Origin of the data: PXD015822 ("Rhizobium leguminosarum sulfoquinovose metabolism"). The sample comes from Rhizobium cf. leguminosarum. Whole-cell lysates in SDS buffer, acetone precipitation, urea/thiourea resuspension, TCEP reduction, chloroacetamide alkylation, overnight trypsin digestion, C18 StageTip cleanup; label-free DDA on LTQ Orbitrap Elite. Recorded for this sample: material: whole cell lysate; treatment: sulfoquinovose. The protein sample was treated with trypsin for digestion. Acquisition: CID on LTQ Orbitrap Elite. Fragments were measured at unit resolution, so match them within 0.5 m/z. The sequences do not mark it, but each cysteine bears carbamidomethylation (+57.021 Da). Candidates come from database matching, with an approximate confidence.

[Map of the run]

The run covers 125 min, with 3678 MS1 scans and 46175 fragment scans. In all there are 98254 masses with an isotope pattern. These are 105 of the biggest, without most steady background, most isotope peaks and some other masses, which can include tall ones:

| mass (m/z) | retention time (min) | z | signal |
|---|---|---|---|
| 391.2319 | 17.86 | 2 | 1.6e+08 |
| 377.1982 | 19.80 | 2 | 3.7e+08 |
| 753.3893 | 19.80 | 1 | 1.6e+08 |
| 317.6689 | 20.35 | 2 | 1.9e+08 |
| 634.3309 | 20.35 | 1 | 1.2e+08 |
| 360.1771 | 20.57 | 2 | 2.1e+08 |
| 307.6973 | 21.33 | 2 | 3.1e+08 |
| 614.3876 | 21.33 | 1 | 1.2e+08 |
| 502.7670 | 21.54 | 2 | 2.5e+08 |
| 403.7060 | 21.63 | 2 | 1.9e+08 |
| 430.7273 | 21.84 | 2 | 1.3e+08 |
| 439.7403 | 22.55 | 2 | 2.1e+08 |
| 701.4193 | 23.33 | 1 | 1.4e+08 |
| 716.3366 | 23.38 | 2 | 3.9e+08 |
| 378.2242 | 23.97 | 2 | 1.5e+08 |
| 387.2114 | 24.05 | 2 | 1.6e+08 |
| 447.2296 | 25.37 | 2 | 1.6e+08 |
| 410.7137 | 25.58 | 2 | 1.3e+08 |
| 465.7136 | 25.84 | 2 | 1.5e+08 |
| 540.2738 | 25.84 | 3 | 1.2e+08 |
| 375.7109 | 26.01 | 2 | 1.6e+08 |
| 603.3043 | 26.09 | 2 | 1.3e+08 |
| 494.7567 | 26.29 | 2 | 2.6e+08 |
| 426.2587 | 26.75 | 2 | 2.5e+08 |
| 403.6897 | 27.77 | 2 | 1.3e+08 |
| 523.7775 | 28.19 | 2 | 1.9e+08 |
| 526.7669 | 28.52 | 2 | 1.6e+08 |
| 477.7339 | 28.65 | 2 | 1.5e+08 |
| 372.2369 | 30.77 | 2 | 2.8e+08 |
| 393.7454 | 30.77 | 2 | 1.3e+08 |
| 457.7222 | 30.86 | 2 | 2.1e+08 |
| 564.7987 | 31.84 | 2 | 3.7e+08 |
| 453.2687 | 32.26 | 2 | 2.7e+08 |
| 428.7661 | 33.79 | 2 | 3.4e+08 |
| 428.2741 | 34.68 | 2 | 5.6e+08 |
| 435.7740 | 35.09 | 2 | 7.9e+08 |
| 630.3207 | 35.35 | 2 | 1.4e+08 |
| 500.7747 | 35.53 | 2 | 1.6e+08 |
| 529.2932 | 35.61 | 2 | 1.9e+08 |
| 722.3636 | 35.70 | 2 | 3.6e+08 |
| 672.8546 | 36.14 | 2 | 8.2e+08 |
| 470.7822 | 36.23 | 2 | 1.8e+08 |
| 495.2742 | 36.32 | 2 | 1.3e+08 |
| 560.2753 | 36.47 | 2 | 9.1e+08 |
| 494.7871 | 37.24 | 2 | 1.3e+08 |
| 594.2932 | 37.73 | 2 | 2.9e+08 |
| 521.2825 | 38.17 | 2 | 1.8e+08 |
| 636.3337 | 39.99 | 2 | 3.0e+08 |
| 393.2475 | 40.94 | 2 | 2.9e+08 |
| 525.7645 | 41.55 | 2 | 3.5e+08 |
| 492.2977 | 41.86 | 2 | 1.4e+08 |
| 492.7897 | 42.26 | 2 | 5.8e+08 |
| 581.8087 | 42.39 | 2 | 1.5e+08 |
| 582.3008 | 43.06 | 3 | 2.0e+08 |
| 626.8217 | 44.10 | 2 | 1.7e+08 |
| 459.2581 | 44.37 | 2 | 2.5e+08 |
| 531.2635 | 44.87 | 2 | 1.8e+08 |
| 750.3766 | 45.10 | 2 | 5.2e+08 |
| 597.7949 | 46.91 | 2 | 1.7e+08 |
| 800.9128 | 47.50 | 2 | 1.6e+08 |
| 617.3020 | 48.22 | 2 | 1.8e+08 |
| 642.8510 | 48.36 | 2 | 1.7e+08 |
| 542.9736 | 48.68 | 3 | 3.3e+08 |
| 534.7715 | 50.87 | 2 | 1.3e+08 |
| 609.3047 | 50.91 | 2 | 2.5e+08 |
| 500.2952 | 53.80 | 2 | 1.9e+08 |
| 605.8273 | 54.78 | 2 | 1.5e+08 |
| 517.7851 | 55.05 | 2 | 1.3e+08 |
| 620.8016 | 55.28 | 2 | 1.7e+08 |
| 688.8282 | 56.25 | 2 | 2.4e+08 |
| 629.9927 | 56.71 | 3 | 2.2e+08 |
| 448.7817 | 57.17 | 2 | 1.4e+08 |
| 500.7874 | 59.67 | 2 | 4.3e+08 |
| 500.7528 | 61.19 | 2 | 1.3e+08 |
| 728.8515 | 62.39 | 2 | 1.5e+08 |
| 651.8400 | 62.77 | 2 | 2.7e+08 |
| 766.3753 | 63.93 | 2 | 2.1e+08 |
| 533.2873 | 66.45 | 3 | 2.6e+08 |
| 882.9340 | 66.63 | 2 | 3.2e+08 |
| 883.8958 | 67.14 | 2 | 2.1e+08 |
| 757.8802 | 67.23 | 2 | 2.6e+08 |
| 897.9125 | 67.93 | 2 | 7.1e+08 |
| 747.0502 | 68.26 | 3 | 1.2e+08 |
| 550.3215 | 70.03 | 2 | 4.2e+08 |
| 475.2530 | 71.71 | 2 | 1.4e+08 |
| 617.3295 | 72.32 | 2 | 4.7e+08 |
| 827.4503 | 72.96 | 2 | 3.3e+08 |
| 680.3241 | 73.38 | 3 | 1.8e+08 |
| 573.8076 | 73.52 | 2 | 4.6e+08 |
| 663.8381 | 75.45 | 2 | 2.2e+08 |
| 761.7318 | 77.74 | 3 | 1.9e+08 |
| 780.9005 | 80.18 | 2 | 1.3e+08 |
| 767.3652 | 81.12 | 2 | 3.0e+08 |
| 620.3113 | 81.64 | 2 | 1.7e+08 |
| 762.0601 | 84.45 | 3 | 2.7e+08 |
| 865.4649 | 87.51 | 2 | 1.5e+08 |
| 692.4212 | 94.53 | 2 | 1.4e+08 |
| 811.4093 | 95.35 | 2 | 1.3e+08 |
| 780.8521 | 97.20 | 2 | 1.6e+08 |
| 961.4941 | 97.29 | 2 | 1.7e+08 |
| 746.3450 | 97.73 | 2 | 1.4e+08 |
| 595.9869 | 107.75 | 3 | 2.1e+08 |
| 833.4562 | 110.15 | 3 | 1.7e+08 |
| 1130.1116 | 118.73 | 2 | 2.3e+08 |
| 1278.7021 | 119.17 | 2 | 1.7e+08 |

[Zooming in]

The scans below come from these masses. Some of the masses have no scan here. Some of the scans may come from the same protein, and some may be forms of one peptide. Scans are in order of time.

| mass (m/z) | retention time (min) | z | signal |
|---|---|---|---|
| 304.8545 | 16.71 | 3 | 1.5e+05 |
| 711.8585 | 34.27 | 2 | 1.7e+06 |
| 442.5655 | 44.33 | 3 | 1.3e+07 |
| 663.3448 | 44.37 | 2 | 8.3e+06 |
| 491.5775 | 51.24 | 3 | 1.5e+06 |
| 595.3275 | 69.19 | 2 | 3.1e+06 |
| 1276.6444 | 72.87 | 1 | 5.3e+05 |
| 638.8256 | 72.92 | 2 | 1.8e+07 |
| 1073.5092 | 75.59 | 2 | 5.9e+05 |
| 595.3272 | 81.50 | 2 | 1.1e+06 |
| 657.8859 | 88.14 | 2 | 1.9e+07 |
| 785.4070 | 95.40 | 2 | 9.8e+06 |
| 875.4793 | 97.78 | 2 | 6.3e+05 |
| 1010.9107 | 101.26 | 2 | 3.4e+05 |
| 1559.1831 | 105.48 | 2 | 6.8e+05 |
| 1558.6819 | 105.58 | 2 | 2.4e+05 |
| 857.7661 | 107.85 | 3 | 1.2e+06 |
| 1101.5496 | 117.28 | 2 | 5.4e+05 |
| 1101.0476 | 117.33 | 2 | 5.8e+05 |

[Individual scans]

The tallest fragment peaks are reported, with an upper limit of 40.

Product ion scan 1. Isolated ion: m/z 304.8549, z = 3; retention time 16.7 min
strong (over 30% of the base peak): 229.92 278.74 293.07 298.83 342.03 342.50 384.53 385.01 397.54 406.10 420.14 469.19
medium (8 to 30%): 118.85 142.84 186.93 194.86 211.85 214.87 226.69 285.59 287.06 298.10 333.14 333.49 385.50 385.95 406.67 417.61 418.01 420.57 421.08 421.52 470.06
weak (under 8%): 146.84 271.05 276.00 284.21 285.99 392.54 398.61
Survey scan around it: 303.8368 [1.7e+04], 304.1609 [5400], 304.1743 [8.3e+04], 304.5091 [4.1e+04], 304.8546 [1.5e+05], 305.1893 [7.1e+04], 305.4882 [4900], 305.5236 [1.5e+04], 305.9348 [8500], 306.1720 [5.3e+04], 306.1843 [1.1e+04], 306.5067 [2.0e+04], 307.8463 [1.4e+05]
Assignment: TQITPKPK
Probability correct: 0.75
Not ruled out: none close
Assignments: 342.03 y6^2; 469.19 y4; 229.92 b2; 298.83 parent-18^3; 406.10 y7^2; 285.59 y5^2; 470.06 y4+i

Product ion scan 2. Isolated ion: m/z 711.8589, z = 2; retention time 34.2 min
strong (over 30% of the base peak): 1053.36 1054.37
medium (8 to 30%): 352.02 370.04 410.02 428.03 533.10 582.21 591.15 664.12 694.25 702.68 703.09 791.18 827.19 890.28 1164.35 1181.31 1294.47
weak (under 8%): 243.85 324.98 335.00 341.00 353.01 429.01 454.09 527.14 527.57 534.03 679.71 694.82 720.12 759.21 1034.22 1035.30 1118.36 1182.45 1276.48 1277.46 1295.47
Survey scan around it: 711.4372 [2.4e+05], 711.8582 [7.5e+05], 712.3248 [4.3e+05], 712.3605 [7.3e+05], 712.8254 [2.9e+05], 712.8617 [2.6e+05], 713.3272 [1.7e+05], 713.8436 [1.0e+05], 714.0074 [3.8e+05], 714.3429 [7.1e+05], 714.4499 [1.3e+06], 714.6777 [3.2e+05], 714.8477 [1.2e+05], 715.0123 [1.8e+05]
Assignment: KLQPEYMPMGTK
Probability correct: 0.99
Not ruled out: none close
Assignments: 1053.36 y9; 1054.37 y9+i; 582.21 y10-18^2; 533.10 y5; 370.04 b3; 1294.47 y11; 352.02 b3-18; 702.68 parent-18^2; 591.15 y10^2; 664.12 y6; 827.19 y7; 1181.31 y10; 890.28 b7; 1164.35 y10-17; 1182.45 y10+i; 1295.47 y11+i; 527.14 y9^2; 1118.36 b9; 1277.46 y11-17; 759.21 b6; 534.03 y5+i

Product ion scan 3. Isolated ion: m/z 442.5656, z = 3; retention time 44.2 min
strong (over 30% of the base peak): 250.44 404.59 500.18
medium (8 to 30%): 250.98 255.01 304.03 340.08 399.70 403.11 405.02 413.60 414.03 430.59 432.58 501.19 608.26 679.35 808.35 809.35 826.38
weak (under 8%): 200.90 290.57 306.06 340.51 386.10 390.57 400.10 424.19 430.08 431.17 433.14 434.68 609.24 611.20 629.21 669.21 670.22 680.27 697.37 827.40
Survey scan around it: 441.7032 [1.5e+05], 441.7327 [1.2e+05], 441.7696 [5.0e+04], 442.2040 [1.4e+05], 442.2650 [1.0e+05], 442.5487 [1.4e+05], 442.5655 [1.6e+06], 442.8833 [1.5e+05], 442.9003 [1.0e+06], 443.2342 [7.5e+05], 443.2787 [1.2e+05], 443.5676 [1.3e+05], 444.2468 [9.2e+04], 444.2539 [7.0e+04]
Assignment: EFHLVAEPVER
Probability correct: 0.99
Not ruled out: none close
Assignments: 250.44 y4^2; 500.18 y4; 404.59 b7-18^2; 413.60 b7^2; 808.35 b7-18; 608.26 b5-18; 826.38 b7; 340.08 b6-18^2; 501.19 y4+i; 679.35 b6-18; 403.11 y3; 304.03 y2; 809.35 b7-18+i; 399.70 y10^3; 414.03 b3; 827.40 b7+i; 680.27 b6-18+i; 629.21 y5; 609.24 b5-18+i; 400.10 y7^2; 697.37 b6; 306.06 y5-18^2; 611.20 y5-18

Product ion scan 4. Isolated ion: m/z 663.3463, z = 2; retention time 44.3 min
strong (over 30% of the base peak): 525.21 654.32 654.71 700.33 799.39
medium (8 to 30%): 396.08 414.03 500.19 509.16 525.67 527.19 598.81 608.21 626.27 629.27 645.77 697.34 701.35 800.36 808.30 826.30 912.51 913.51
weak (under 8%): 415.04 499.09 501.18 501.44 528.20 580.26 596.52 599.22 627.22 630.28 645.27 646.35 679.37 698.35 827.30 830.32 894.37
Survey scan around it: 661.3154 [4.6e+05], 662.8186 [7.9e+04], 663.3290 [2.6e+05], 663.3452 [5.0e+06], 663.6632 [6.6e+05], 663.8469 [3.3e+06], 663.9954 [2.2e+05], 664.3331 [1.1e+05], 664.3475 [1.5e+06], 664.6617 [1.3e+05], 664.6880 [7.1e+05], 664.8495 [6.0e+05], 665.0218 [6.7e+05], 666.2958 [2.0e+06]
Same neutral mass as scan 3, at another charge and at about the same time. Shared peaks include scan 3's b3, b6, b7, y4 and y5.
Assignment: EFHLVAEPVER
Probability correct: 0.99
Not ruled out: none close
Assignments: 654.32 parent-18^2; 799.39 y7; 700.33 y6; 525.21 y9^2; 912.51 y8; 800.36 y7+i; 500.19 y4; 527.19 b4; 626.27 b5; 414.03 b3; 629.27 y5; 701.35 y6+i; 509.16 b4-18; 396.08 b3-18; 608.21 b5-18; 826.30 b7; 697.34 b6; 913.51 y8+i; 598.81 y10^2; 808.30 b7-18; 627.22 b5+i; 679.37 b6-18; 894.37 y8-18; 630.28 y5+i; 827.30 b7+i; 528.20 b4+i; 698.35 b6+i; 415.04 b3+i; 501.18 y4+i

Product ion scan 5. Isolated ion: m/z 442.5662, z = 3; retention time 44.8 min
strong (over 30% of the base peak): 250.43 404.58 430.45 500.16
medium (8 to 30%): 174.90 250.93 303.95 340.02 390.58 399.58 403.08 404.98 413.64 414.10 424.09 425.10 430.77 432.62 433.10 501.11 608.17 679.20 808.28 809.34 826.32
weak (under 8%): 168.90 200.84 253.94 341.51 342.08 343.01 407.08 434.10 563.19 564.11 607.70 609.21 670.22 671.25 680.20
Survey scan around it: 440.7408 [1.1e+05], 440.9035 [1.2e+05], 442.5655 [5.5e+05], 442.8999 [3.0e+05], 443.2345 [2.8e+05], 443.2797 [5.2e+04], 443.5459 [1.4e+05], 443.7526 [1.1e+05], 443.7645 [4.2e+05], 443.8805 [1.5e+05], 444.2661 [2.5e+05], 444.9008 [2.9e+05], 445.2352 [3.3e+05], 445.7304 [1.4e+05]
Same neutral mass as scan 4, at another charge. Shared peaks include scan 4's b3, b7 and y4.
Assignment: EFHLVAEPVER
Probability correct: 0.98
Not ruled out: none close
Assignments: 250.43 y4^2; 500.16 y4; 404.58 b7-18^2; 413.64 b7^2; 808.28 b7-18; 679.20 b6-18; 826.32 b7; 608.17 b5-18; 501.11 y4+i; 340.02 b6-18^2; 174.90 y1; 303.95 y2; 414.10 b3; 403.08 y3; 809.34 b7-18+i; 680.20 b6-18+i; 609.21 b5-18+i

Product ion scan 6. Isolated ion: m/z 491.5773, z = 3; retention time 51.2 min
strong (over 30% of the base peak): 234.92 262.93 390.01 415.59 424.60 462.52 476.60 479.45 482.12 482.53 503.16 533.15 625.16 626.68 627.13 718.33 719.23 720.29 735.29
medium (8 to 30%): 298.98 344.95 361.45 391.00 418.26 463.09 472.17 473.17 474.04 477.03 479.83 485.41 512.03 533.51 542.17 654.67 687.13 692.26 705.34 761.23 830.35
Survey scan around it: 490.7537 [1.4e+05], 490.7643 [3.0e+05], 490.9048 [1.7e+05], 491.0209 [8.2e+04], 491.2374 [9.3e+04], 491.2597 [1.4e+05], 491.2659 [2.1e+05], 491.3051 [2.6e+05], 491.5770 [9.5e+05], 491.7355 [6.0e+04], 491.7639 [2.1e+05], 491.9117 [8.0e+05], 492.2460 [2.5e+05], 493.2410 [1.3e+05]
Assignment: AMGHDIPTFIGADK
Probability correct: 0.70
Not ruled out: none close
Assignments: 390.01 y4; 503.16 y5; 625.16 b6; 424.60 y8^2; 361.45 b7^2; 692.26 y13-18^2; 512.03 b5; 542.17 b10^2; 391.00 y4+i; 654.67 b13-18^2

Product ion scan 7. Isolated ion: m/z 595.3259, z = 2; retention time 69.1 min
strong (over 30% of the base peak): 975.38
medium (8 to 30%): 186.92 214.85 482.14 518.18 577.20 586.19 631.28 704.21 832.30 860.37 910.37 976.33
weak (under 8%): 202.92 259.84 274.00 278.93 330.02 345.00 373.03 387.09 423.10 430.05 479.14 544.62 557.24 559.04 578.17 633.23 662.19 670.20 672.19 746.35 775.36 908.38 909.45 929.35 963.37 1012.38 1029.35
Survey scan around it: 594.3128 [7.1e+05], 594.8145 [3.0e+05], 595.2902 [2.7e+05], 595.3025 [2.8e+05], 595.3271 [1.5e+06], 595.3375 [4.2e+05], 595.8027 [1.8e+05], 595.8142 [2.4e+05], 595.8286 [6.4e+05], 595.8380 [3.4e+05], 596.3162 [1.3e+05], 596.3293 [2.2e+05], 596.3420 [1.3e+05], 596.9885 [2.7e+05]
Assignment: LLMQADPFVR
Probability correct: 0.90
Not ruled out: none close
Assignments: 586.19 parent-18^2; 482.14 y8^2; 518.18 y4; 704.21 y6; 832.30 y7; 633.23 y5; 672.19 b6; 963.37 y8; 274.00 y2; 557.24 b5; 330.02 a3

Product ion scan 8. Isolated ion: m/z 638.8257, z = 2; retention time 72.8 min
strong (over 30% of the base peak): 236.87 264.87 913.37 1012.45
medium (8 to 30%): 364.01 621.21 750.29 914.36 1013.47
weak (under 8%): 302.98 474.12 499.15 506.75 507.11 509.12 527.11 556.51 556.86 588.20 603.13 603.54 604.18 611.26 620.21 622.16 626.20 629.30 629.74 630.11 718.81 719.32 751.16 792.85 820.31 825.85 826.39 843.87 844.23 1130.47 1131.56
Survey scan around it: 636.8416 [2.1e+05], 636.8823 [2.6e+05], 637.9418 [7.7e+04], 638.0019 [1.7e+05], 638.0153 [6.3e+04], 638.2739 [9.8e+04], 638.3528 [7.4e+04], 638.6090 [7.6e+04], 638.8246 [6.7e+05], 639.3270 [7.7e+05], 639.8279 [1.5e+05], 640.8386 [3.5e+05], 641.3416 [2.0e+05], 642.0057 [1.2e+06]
Assignment: TYVYEFDLVK
Probability correct: 0.99
Not ruled out: none close
Assignments: 1012.45 y8; 913.37 y7; 236.87 a2; 264.87 b2; 750.29 y6; 1013.47 y8+i; 621.21 y5; 914.36 y7+i; 364.01 b3; 629.74 parent-18^2; 506.75 y8^2; 1130.47 b9; 622.16 y5+i; 751.16 y6+i; 474.12 y4; 588.20 y9^2; 527.11 b4; 499.15 a4; 509.12 b4-18

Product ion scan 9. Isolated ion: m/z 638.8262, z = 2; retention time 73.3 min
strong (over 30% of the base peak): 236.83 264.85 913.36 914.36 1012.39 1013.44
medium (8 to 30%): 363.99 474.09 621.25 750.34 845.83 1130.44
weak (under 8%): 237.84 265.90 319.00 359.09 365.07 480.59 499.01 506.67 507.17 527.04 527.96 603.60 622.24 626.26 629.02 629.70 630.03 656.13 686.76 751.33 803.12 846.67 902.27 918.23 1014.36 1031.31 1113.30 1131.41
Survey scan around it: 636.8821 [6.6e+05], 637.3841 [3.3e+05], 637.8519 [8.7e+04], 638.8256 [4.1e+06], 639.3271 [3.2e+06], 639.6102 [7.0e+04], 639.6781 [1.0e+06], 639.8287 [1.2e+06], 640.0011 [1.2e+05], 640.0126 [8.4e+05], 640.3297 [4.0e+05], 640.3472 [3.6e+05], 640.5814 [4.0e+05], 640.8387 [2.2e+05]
The same precursor as scan 8 and at about the same time. Shared peaks include scan 8's b4, b9, y4, y5, y6, y7, y8 and y8^2.
Assignment: TYVYEFDLVK
Probability correct: 0.99
Not ruled out: none close
Assignments: 1012.39 y8; 913.36 y7; 236.83 a2; 264.85 b2; 1013.44 y8+i; 914.36 y7+i; 363.99 b3; 750.34 y6; 621.25 y5; 474.09 y4; 1130.44 b9; 527.04 b4; 751.33 y6+i; 1131.41 b9+i; 622.24 y5+i; 629.70 parent-18^2; 365.07 b3+i; 803.12 b6; 656.13 b5; 506.67 y8^2; 499.01 a4; 527.96 b4+i; 359.09 y3; 1031.31 b8; 918.23 b7

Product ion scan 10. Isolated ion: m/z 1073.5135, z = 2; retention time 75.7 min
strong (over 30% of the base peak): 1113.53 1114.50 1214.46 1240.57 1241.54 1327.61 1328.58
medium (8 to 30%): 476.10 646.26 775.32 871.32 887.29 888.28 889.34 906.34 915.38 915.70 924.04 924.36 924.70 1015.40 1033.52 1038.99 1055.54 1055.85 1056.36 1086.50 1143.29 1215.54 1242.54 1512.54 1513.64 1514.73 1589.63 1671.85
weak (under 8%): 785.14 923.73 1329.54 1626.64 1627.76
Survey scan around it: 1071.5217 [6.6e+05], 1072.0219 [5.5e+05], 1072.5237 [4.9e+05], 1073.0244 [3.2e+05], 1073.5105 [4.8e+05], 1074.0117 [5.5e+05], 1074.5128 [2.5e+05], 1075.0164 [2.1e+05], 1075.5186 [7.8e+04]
Assignment: LWGYNGQSPGPTIEAVEGDR
Probability correct: 0.99
Not ruled out: none close
Assignments: 1240.57 y12; 1241.54 y12+i; 1327.61 y13; 1328.58 y13+i; 889.34 b8-17; 775.32 y7; 924.36 y18^2; 888.28 b8-18 or y8; 646.26 y6; 906.34 b8; 476.10 y4; 1086.50 y10; 1512.54 y15; 871.32 y8-17; 1513.64 y15+i; 1626.64 y16; 1627.76 y16+i

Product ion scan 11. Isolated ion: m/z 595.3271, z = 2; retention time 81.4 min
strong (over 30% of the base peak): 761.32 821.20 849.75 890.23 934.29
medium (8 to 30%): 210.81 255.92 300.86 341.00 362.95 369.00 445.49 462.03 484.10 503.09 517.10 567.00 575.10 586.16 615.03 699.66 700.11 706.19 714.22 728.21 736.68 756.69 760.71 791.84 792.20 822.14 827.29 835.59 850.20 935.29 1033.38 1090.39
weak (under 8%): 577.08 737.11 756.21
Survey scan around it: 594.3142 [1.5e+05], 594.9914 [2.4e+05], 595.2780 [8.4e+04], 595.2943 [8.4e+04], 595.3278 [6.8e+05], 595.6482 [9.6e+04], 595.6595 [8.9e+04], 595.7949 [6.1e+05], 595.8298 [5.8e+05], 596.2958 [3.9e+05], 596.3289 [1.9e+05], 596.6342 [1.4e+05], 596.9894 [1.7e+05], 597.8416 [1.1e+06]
Assignment: VGVIDMLVTDK
Probability correct: 0.99
Not ruled out: none close
Assignments: 821.20 y7; 934.29 y8; 362.95 y3; 462.03 y4; 255.92 b3; 517.10 y9^2; 575.10 y5; 706.19 y6; 728.21 b7; 1090.39 y10; 827.29 b8; 341.00 a4; 935.29 y8+i; 484.10 b5; 822.14 y7+i; 369.00 b4; 586.16 parent-18^2; 615.03 b6; 1033.38 y9

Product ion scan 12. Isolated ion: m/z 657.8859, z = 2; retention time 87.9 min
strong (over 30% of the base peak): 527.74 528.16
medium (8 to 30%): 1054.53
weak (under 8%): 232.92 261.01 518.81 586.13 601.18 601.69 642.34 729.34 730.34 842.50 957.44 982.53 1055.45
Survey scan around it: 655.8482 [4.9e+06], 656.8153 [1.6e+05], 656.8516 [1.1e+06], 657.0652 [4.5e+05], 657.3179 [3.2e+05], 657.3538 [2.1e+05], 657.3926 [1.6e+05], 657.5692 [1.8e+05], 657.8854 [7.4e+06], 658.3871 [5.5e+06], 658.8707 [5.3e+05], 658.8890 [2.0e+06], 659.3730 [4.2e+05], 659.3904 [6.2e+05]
Assignment: LFPDISPLVVSK
Probability correct: 0.65
Not ruled out: IFPDISPLVVSK 0.30
Assignments (top candidate): 527.74 y10^2; 1054.53 y10; 1055.45 y10+i; 729.34 y7; 261.01 b2; 601.18 y11^2; 232.92 a2; 957.44 y9; 642.34 y6; 982.53 b9; 730.34 y7+i

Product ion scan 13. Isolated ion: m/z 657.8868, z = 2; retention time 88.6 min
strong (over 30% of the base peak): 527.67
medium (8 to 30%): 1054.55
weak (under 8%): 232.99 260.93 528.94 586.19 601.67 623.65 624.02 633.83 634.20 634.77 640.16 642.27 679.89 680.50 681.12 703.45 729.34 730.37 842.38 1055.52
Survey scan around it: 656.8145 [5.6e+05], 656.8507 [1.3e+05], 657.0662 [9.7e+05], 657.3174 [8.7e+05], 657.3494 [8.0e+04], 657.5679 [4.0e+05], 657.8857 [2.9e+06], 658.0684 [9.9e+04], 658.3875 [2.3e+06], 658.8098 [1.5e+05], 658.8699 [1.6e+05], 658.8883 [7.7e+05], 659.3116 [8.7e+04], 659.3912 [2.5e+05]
Assignment: LFPDISPLVVSK
Probability correct: 0.60
Not ruled out: IFPDISPLVVSK 0.30
Assignments (top candidate): 527.67 y10^2; 1054.55 y10; 1055.52 y10+i; 260.93 b2; 729.34 y7; 586.19 b5; 730.37 y7+i

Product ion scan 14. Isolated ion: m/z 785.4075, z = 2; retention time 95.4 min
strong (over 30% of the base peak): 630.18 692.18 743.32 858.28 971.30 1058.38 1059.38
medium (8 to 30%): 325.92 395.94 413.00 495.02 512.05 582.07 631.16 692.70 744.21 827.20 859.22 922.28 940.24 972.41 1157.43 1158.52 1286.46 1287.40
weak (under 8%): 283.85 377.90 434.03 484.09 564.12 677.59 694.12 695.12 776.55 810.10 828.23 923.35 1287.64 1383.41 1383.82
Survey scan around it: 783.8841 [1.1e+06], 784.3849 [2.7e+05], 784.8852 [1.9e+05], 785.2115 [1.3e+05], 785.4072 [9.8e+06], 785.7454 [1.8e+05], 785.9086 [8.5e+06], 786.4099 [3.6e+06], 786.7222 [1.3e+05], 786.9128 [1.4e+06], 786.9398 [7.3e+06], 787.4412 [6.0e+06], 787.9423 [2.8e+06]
Assignment: WPEVSIDIPVGAMR
Probability correct: 0.99
Not ruled out: none close
Assignments: 630.18 y6; 1058.38 y10; 858.28 y8; 743.32 y7; 1059.38 y10+i; 971.30 y9; 692.18 y13^2; 1157.43 y11; 859.22 y8+i; 631.16 y6+i; 413.00 b3; 1158.52 y11+i; 827.20 b7; 744.21 y7+i; 1286.46 y12; 582.07 b5-17; 972.41 y9+i; 512.05 b4; 1287.40 y12+i; 495.02 b4-17; 395.94 b3-17; 940.24 b8; 922.28 b8-18; 695.12 b6-17; 828.23 b7+i; 810.10 b7-17; 923.35 b8-18+i; 484.09 a4; 694.12 b6-18; 434.03 y4; 283.85 b2; 1383.41 y13

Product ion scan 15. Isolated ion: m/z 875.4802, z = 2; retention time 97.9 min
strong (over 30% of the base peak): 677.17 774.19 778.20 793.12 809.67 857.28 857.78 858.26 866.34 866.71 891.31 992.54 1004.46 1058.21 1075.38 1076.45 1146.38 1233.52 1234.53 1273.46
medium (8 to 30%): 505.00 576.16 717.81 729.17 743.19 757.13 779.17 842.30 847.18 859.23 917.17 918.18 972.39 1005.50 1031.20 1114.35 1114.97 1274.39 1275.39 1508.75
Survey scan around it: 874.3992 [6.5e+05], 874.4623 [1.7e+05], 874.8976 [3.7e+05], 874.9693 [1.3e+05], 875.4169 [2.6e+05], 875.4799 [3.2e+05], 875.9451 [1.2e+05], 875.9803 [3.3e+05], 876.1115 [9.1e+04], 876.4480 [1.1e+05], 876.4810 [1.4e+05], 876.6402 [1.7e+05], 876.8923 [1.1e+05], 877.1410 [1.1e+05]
Assignment: QLFGASAALLTTAAWTK
Probability correct: 0.99
Not ruled out: none close
Assignments: 866.34 parent-18^2; 1075.38 y10; 778.20 y7; 891.31 y8; 1233.52 y12; 1146.38 y11; 1004.46 y9; 1234.53 y12+i; 677.17 y6; 1076.45 y10+i; 1005.50 y9+i; 729.17 b8-17; 505.00 y4; 576.16 y5; 779.17 y7+i; 972.39 b10; 842.30 b9-17; 1508.75 y15

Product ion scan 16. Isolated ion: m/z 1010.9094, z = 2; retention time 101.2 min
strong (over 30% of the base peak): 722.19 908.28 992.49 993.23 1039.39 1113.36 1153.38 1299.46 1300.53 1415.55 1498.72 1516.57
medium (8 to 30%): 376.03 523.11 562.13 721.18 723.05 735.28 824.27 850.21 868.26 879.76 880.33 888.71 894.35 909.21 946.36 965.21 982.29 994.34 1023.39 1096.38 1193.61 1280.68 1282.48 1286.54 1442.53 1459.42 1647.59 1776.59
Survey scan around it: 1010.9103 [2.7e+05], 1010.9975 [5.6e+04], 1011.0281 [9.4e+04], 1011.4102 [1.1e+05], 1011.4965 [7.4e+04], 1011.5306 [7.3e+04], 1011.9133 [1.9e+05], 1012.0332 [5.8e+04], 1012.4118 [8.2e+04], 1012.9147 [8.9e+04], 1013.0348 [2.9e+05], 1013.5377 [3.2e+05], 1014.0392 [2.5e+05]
Assignment: IMEMTDFNMWCWNSR
Probability correct: 0.99
Not ruled out: none close
Assignments: 722.19 y5; 908.28 y6; 1153.38 y8; 1039.39 y7; 1300.53 y9; 1415.55 y10; 1516.57 y11; 1113.36 b9; 1299.46 b10; 562.13 y4; 1096.38 b9-17; 888.71 y13^2; 879.76 y13-18^2; 965.21 b8-17; 376.03 y3; 824.27 y12^2; 868.26 b7; 1459.42 b11; 982.29 b8; 850.21 b7-18; 1442.53 b11-17; 723.05 y5+i; 1776.59 y13; 909.21 y6+i; 721.18 b6; 1647.59 y12; 1282.48 y9-18 or b10-17

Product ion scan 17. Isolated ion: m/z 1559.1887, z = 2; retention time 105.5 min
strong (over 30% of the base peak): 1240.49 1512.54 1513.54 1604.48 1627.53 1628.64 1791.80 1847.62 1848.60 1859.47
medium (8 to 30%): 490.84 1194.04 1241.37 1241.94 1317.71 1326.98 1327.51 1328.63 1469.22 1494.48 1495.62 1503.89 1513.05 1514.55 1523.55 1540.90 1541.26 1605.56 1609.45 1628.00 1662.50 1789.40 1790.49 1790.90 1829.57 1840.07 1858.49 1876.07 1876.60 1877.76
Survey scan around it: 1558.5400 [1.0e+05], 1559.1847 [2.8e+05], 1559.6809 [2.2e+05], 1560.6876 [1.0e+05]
Assignment: EMADGMTAYLWGYN[+0.9840]GQSPGPTIEAVEGDR isolated at M+1
Probability correct: 0.55
Not ruled out: none close
Assignments: 1847.62 y18; 1512.54 y15; 1848.60 y18+i; 1627.53 y16; 1240.49 y12; 1604.48 b14; 1790.49 y17; 1241.94 y23^2; 1609.45 y16-18; 1876.60 b17; 1877.76 b17+i; 1494.48 y15-18 or y28^2; 1858.49 b17-18; 1605.56 b14+i; 1829.57 y18-18; 1789.40 b16; 1327.51 y13

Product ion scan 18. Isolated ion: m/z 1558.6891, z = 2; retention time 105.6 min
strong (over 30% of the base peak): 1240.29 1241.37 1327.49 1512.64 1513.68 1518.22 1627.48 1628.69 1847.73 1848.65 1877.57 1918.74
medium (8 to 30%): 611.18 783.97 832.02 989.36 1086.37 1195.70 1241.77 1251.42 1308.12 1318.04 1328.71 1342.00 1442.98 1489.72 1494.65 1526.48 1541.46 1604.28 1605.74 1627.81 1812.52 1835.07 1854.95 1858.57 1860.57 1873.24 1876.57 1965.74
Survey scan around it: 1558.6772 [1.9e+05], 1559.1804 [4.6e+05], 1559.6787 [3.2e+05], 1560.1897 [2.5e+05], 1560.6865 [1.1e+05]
Relative to scan 10, the neutral mass is about 970.35 Da heavier. The peaks in common include scan 10's y10, y12, y13 and y15. Moved by the same mass: scan 10's b8 to 1876.57 (b17 here).
Assignment: EMADGMTAYLWGYN[+0.9840]GQSPGPTIEAVEGDR
Probability correct: 0.85
Not ruled out: none close
Assignments: 1512.64 y15; 1848.65 y18+i; 1847.73 y18; 1327.49 y13; 1513.68 y15+i; 1627.48 y16; 1240.29 y12; 1241.77 y23^2; 1494.65 y15-18 or y28^2; 1489.72 b13; 1876.57 b17; 1604.28 b14; 989.36 y9; 1086.37 y10; 1858.57 b17-18; 1251.42 b11-18

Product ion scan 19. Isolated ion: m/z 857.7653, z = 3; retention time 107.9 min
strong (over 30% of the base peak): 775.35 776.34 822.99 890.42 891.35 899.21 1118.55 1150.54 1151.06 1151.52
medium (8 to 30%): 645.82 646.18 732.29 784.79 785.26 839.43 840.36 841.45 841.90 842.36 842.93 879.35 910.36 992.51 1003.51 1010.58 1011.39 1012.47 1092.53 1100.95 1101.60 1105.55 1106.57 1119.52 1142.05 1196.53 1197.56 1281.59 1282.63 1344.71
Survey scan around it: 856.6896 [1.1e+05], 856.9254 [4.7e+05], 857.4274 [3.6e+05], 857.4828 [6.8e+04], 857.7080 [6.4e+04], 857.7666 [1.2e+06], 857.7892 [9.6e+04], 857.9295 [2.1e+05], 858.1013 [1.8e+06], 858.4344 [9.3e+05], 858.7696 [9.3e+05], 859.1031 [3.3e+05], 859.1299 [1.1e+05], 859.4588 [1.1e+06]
Assignment: VDRDFVFLLNAYDIDPGSYVPR
Probability correct: 0.99
Not ruled out: none close
Assignments: 1151.06 b20^2; 775.35 y7; 890.42 y8; 899.21 b15^2; 776.34 y7+i; 1118.55 y10; 891.35 y8+i; 1105.55 b9; 1100.95 y19^2 or b19^2; 784.79 b13^2; 841.45 b14^2; 645.82 b11^2; 1281.59 y11; 1119.52 y10+i; 1003.51 y9; 732.29 b6; 1106.57 b9+i; 1010.58 b18-18^2; 879.35 b7; 992.51 b8; 1282.63 y11+i

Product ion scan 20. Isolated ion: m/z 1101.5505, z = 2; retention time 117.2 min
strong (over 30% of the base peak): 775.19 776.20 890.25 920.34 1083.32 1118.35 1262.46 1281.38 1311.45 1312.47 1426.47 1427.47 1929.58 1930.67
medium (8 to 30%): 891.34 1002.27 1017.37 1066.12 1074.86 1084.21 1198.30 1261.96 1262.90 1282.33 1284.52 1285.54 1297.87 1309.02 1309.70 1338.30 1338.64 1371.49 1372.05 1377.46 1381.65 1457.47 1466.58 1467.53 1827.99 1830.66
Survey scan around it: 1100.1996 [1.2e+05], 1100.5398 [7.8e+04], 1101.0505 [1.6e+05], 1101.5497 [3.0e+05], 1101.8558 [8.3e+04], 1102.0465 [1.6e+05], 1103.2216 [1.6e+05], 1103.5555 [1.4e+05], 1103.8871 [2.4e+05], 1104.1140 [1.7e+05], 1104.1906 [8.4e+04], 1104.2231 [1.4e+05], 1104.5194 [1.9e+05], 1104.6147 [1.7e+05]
Assignment: DFVFLLNAYDIDPGSYVPR isolated at M+1
Probability correct: 0.90
Not ruled out: none close
Assignments: 775.19 y7; 1311.45 b11; 890.25 y8; 1118.35 y10; 1426.47 b12; 1312.47 b11+i; 1083.32 b9; 1281.38 y11; 920.34 b8; 1929.58 b17; 1930.67 b17+i; 776.20 y7+i; 1427.47 b12+i; 1084.21 b9+i; 1198.30 b10; 891.34 y8+i; 1830.66 b16; 1282.33 y11+i; 1466.58 y13; 1467.53 y13+i

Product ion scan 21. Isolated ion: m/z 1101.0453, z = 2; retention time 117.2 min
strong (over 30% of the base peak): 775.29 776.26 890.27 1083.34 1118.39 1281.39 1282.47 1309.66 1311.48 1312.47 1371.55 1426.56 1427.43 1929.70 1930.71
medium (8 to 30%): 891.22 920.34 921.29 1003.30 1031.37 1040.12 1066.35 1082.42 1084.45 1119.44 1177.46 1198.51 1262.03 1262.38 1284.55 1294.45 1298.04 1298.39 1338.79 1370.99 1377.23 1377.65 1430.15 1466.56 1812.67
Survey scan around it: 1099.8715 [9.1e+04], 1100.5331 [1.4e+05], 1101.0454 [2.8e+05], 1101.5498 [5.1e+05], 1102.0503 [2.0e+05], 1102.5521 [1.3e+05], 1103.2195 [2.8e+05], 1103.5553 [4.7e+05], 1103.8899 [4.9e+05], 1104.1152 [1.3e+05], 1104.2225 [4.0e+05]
Relative to scan 19, the neutral mass is about 370.20 Da lighter. Recurring here: scan 19's y7, y8, y9, y10 and y11.
Assignment: DFVFLLNAYDIDPGSYVPR
Probability correct: 0.90
Not ruled out: none close
Assignments: 775.29 y7; 1311.48 b11; 1426.56 b12; 890.27 y8; 1083.34 b9; 1312.47 b11+i; 1929.70 b17; 1427.43 b12+i; 776.26 y7+i; 1281.39 y11; 1930.71 b17+i; 1118.39 y10; 1282.47 y11+i; 891.22 y8+i; 1066.35 b9-17; 1003.30 y9; 1294.45 b11-17; 920.34 b8; 1084.45 b9+i; 1198.51 b10; 1812.67 b16-18; 1119.44 y10+i; 1466.56 y13

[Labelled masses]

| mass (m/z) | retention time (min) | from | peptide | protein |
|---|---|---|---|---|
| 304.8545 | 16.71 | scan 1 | TQITPKPK (uncertain) | Copper oxidase (A0AAJ1ECL0), if the peptide is right |
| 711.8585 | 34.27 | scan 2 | KLQPEYMPMGTK | Copper oxidase (A0AAJ1ECL0) |
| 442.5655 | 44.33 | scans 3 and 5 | EFHLVAEPVER | Copper oxidase (A0AAJ1ECL0) |
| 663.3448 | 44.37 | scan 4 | EFHLVAEPVER | Copper oxidase (A0AAJ1ECL0) |
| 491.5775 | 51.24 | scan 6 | AMGHDIPTFIGADK (uncertain) | Copper oxidase (A0AAJ1ECL0), if the peptide is right |
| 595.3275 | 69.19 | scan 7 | LLMQADPFVR | DNA-binding transcriptional regulator LsrR (DeoR family) (A0AAE2SVY4) |
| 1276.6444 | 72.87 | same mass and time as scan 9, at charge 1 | TYVYEFDLVK | Copper oxidase (A0AAJ1ECL0) |
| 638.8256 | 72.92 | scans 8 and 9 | TYVYEFDLVK | Copper oxidase (A0AAJ1ECL0) |
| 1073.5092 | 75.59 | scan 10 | LWGYNGQSPGPTIEAVEGDR | Copper oxidase (A0AAJ1ECL0) |
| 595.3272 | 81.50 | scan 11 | VGVIDMLVTDK | DNA-binding transcriptional regulator LsrR (DeoR family) (A0AAE2SVY4) |
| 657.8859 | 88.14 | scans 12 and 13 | LFPDISPLVVSK (I or L uncertain) | a variant or close relative of Copper oxidase (A0AAJ1ECL0) |
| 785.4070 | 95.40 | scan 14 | WPEVSIDIPVGAMR | Copper oxidase (A0AAJ1ECL0) |
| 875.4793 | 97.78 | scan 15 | QLFGASAALLTTAAWTK | Copper oxidase (A0AAJ1ECL0) |
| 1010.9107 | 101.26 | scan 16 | IMEMTDFNMWCWNSR | Copper oxidase (A0AAJ1ECL0) |
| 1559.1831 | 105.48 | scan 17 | EMADGMTAYLWGYN[+0.9840]GQSPGPTIEAVEGDR isolated at M+1 (uncertain) | Copper oxidase (A0AAJ1ECL0), if the peptide is right |
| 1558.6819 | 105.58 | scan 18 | EMADGMTAYLWGYN[+0.9840]GQSPGPTIEAVEGDR | Copper oxidase (A0AAJ1ECL0) |
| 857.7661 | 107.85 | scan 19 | VDRDFVFLLNAYDIDPGSYVPR | Copper oxidase (A0AAJ1ECL0) |
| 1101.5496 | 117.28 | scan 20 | DFVFLLNAYDIDPGSYVPR isolated at M+1 | Copper oxidase (A0AAJ1ECL0) |
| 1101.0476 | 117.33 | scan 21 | DFVFLLNAYDIDPGSYVPR | Copper oxidase (A0AAJ1ECL0) |

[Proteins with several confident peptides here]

- Scans 2, 3, 4, 5, 8, 9, 10, 12, 13, 14, 15, 16, 18, 19, 20 and 21: 11 peptides of Copper oxidase (HFO42_05395, A0AAJ1ECL0, Rhizobium leguminosarum) or of its close relatives. Scans 1, 6 and 17 may belong here too.
- Scans 7 and 11: 2 peptides of DNA-binding transcriptional regulator LsrR (DeoR family) (GGE16_002106, A0AAE2SVY4, Rhizobium leguminosarum). These scans cover residues 187-196 and 298-308 of its 316 residues.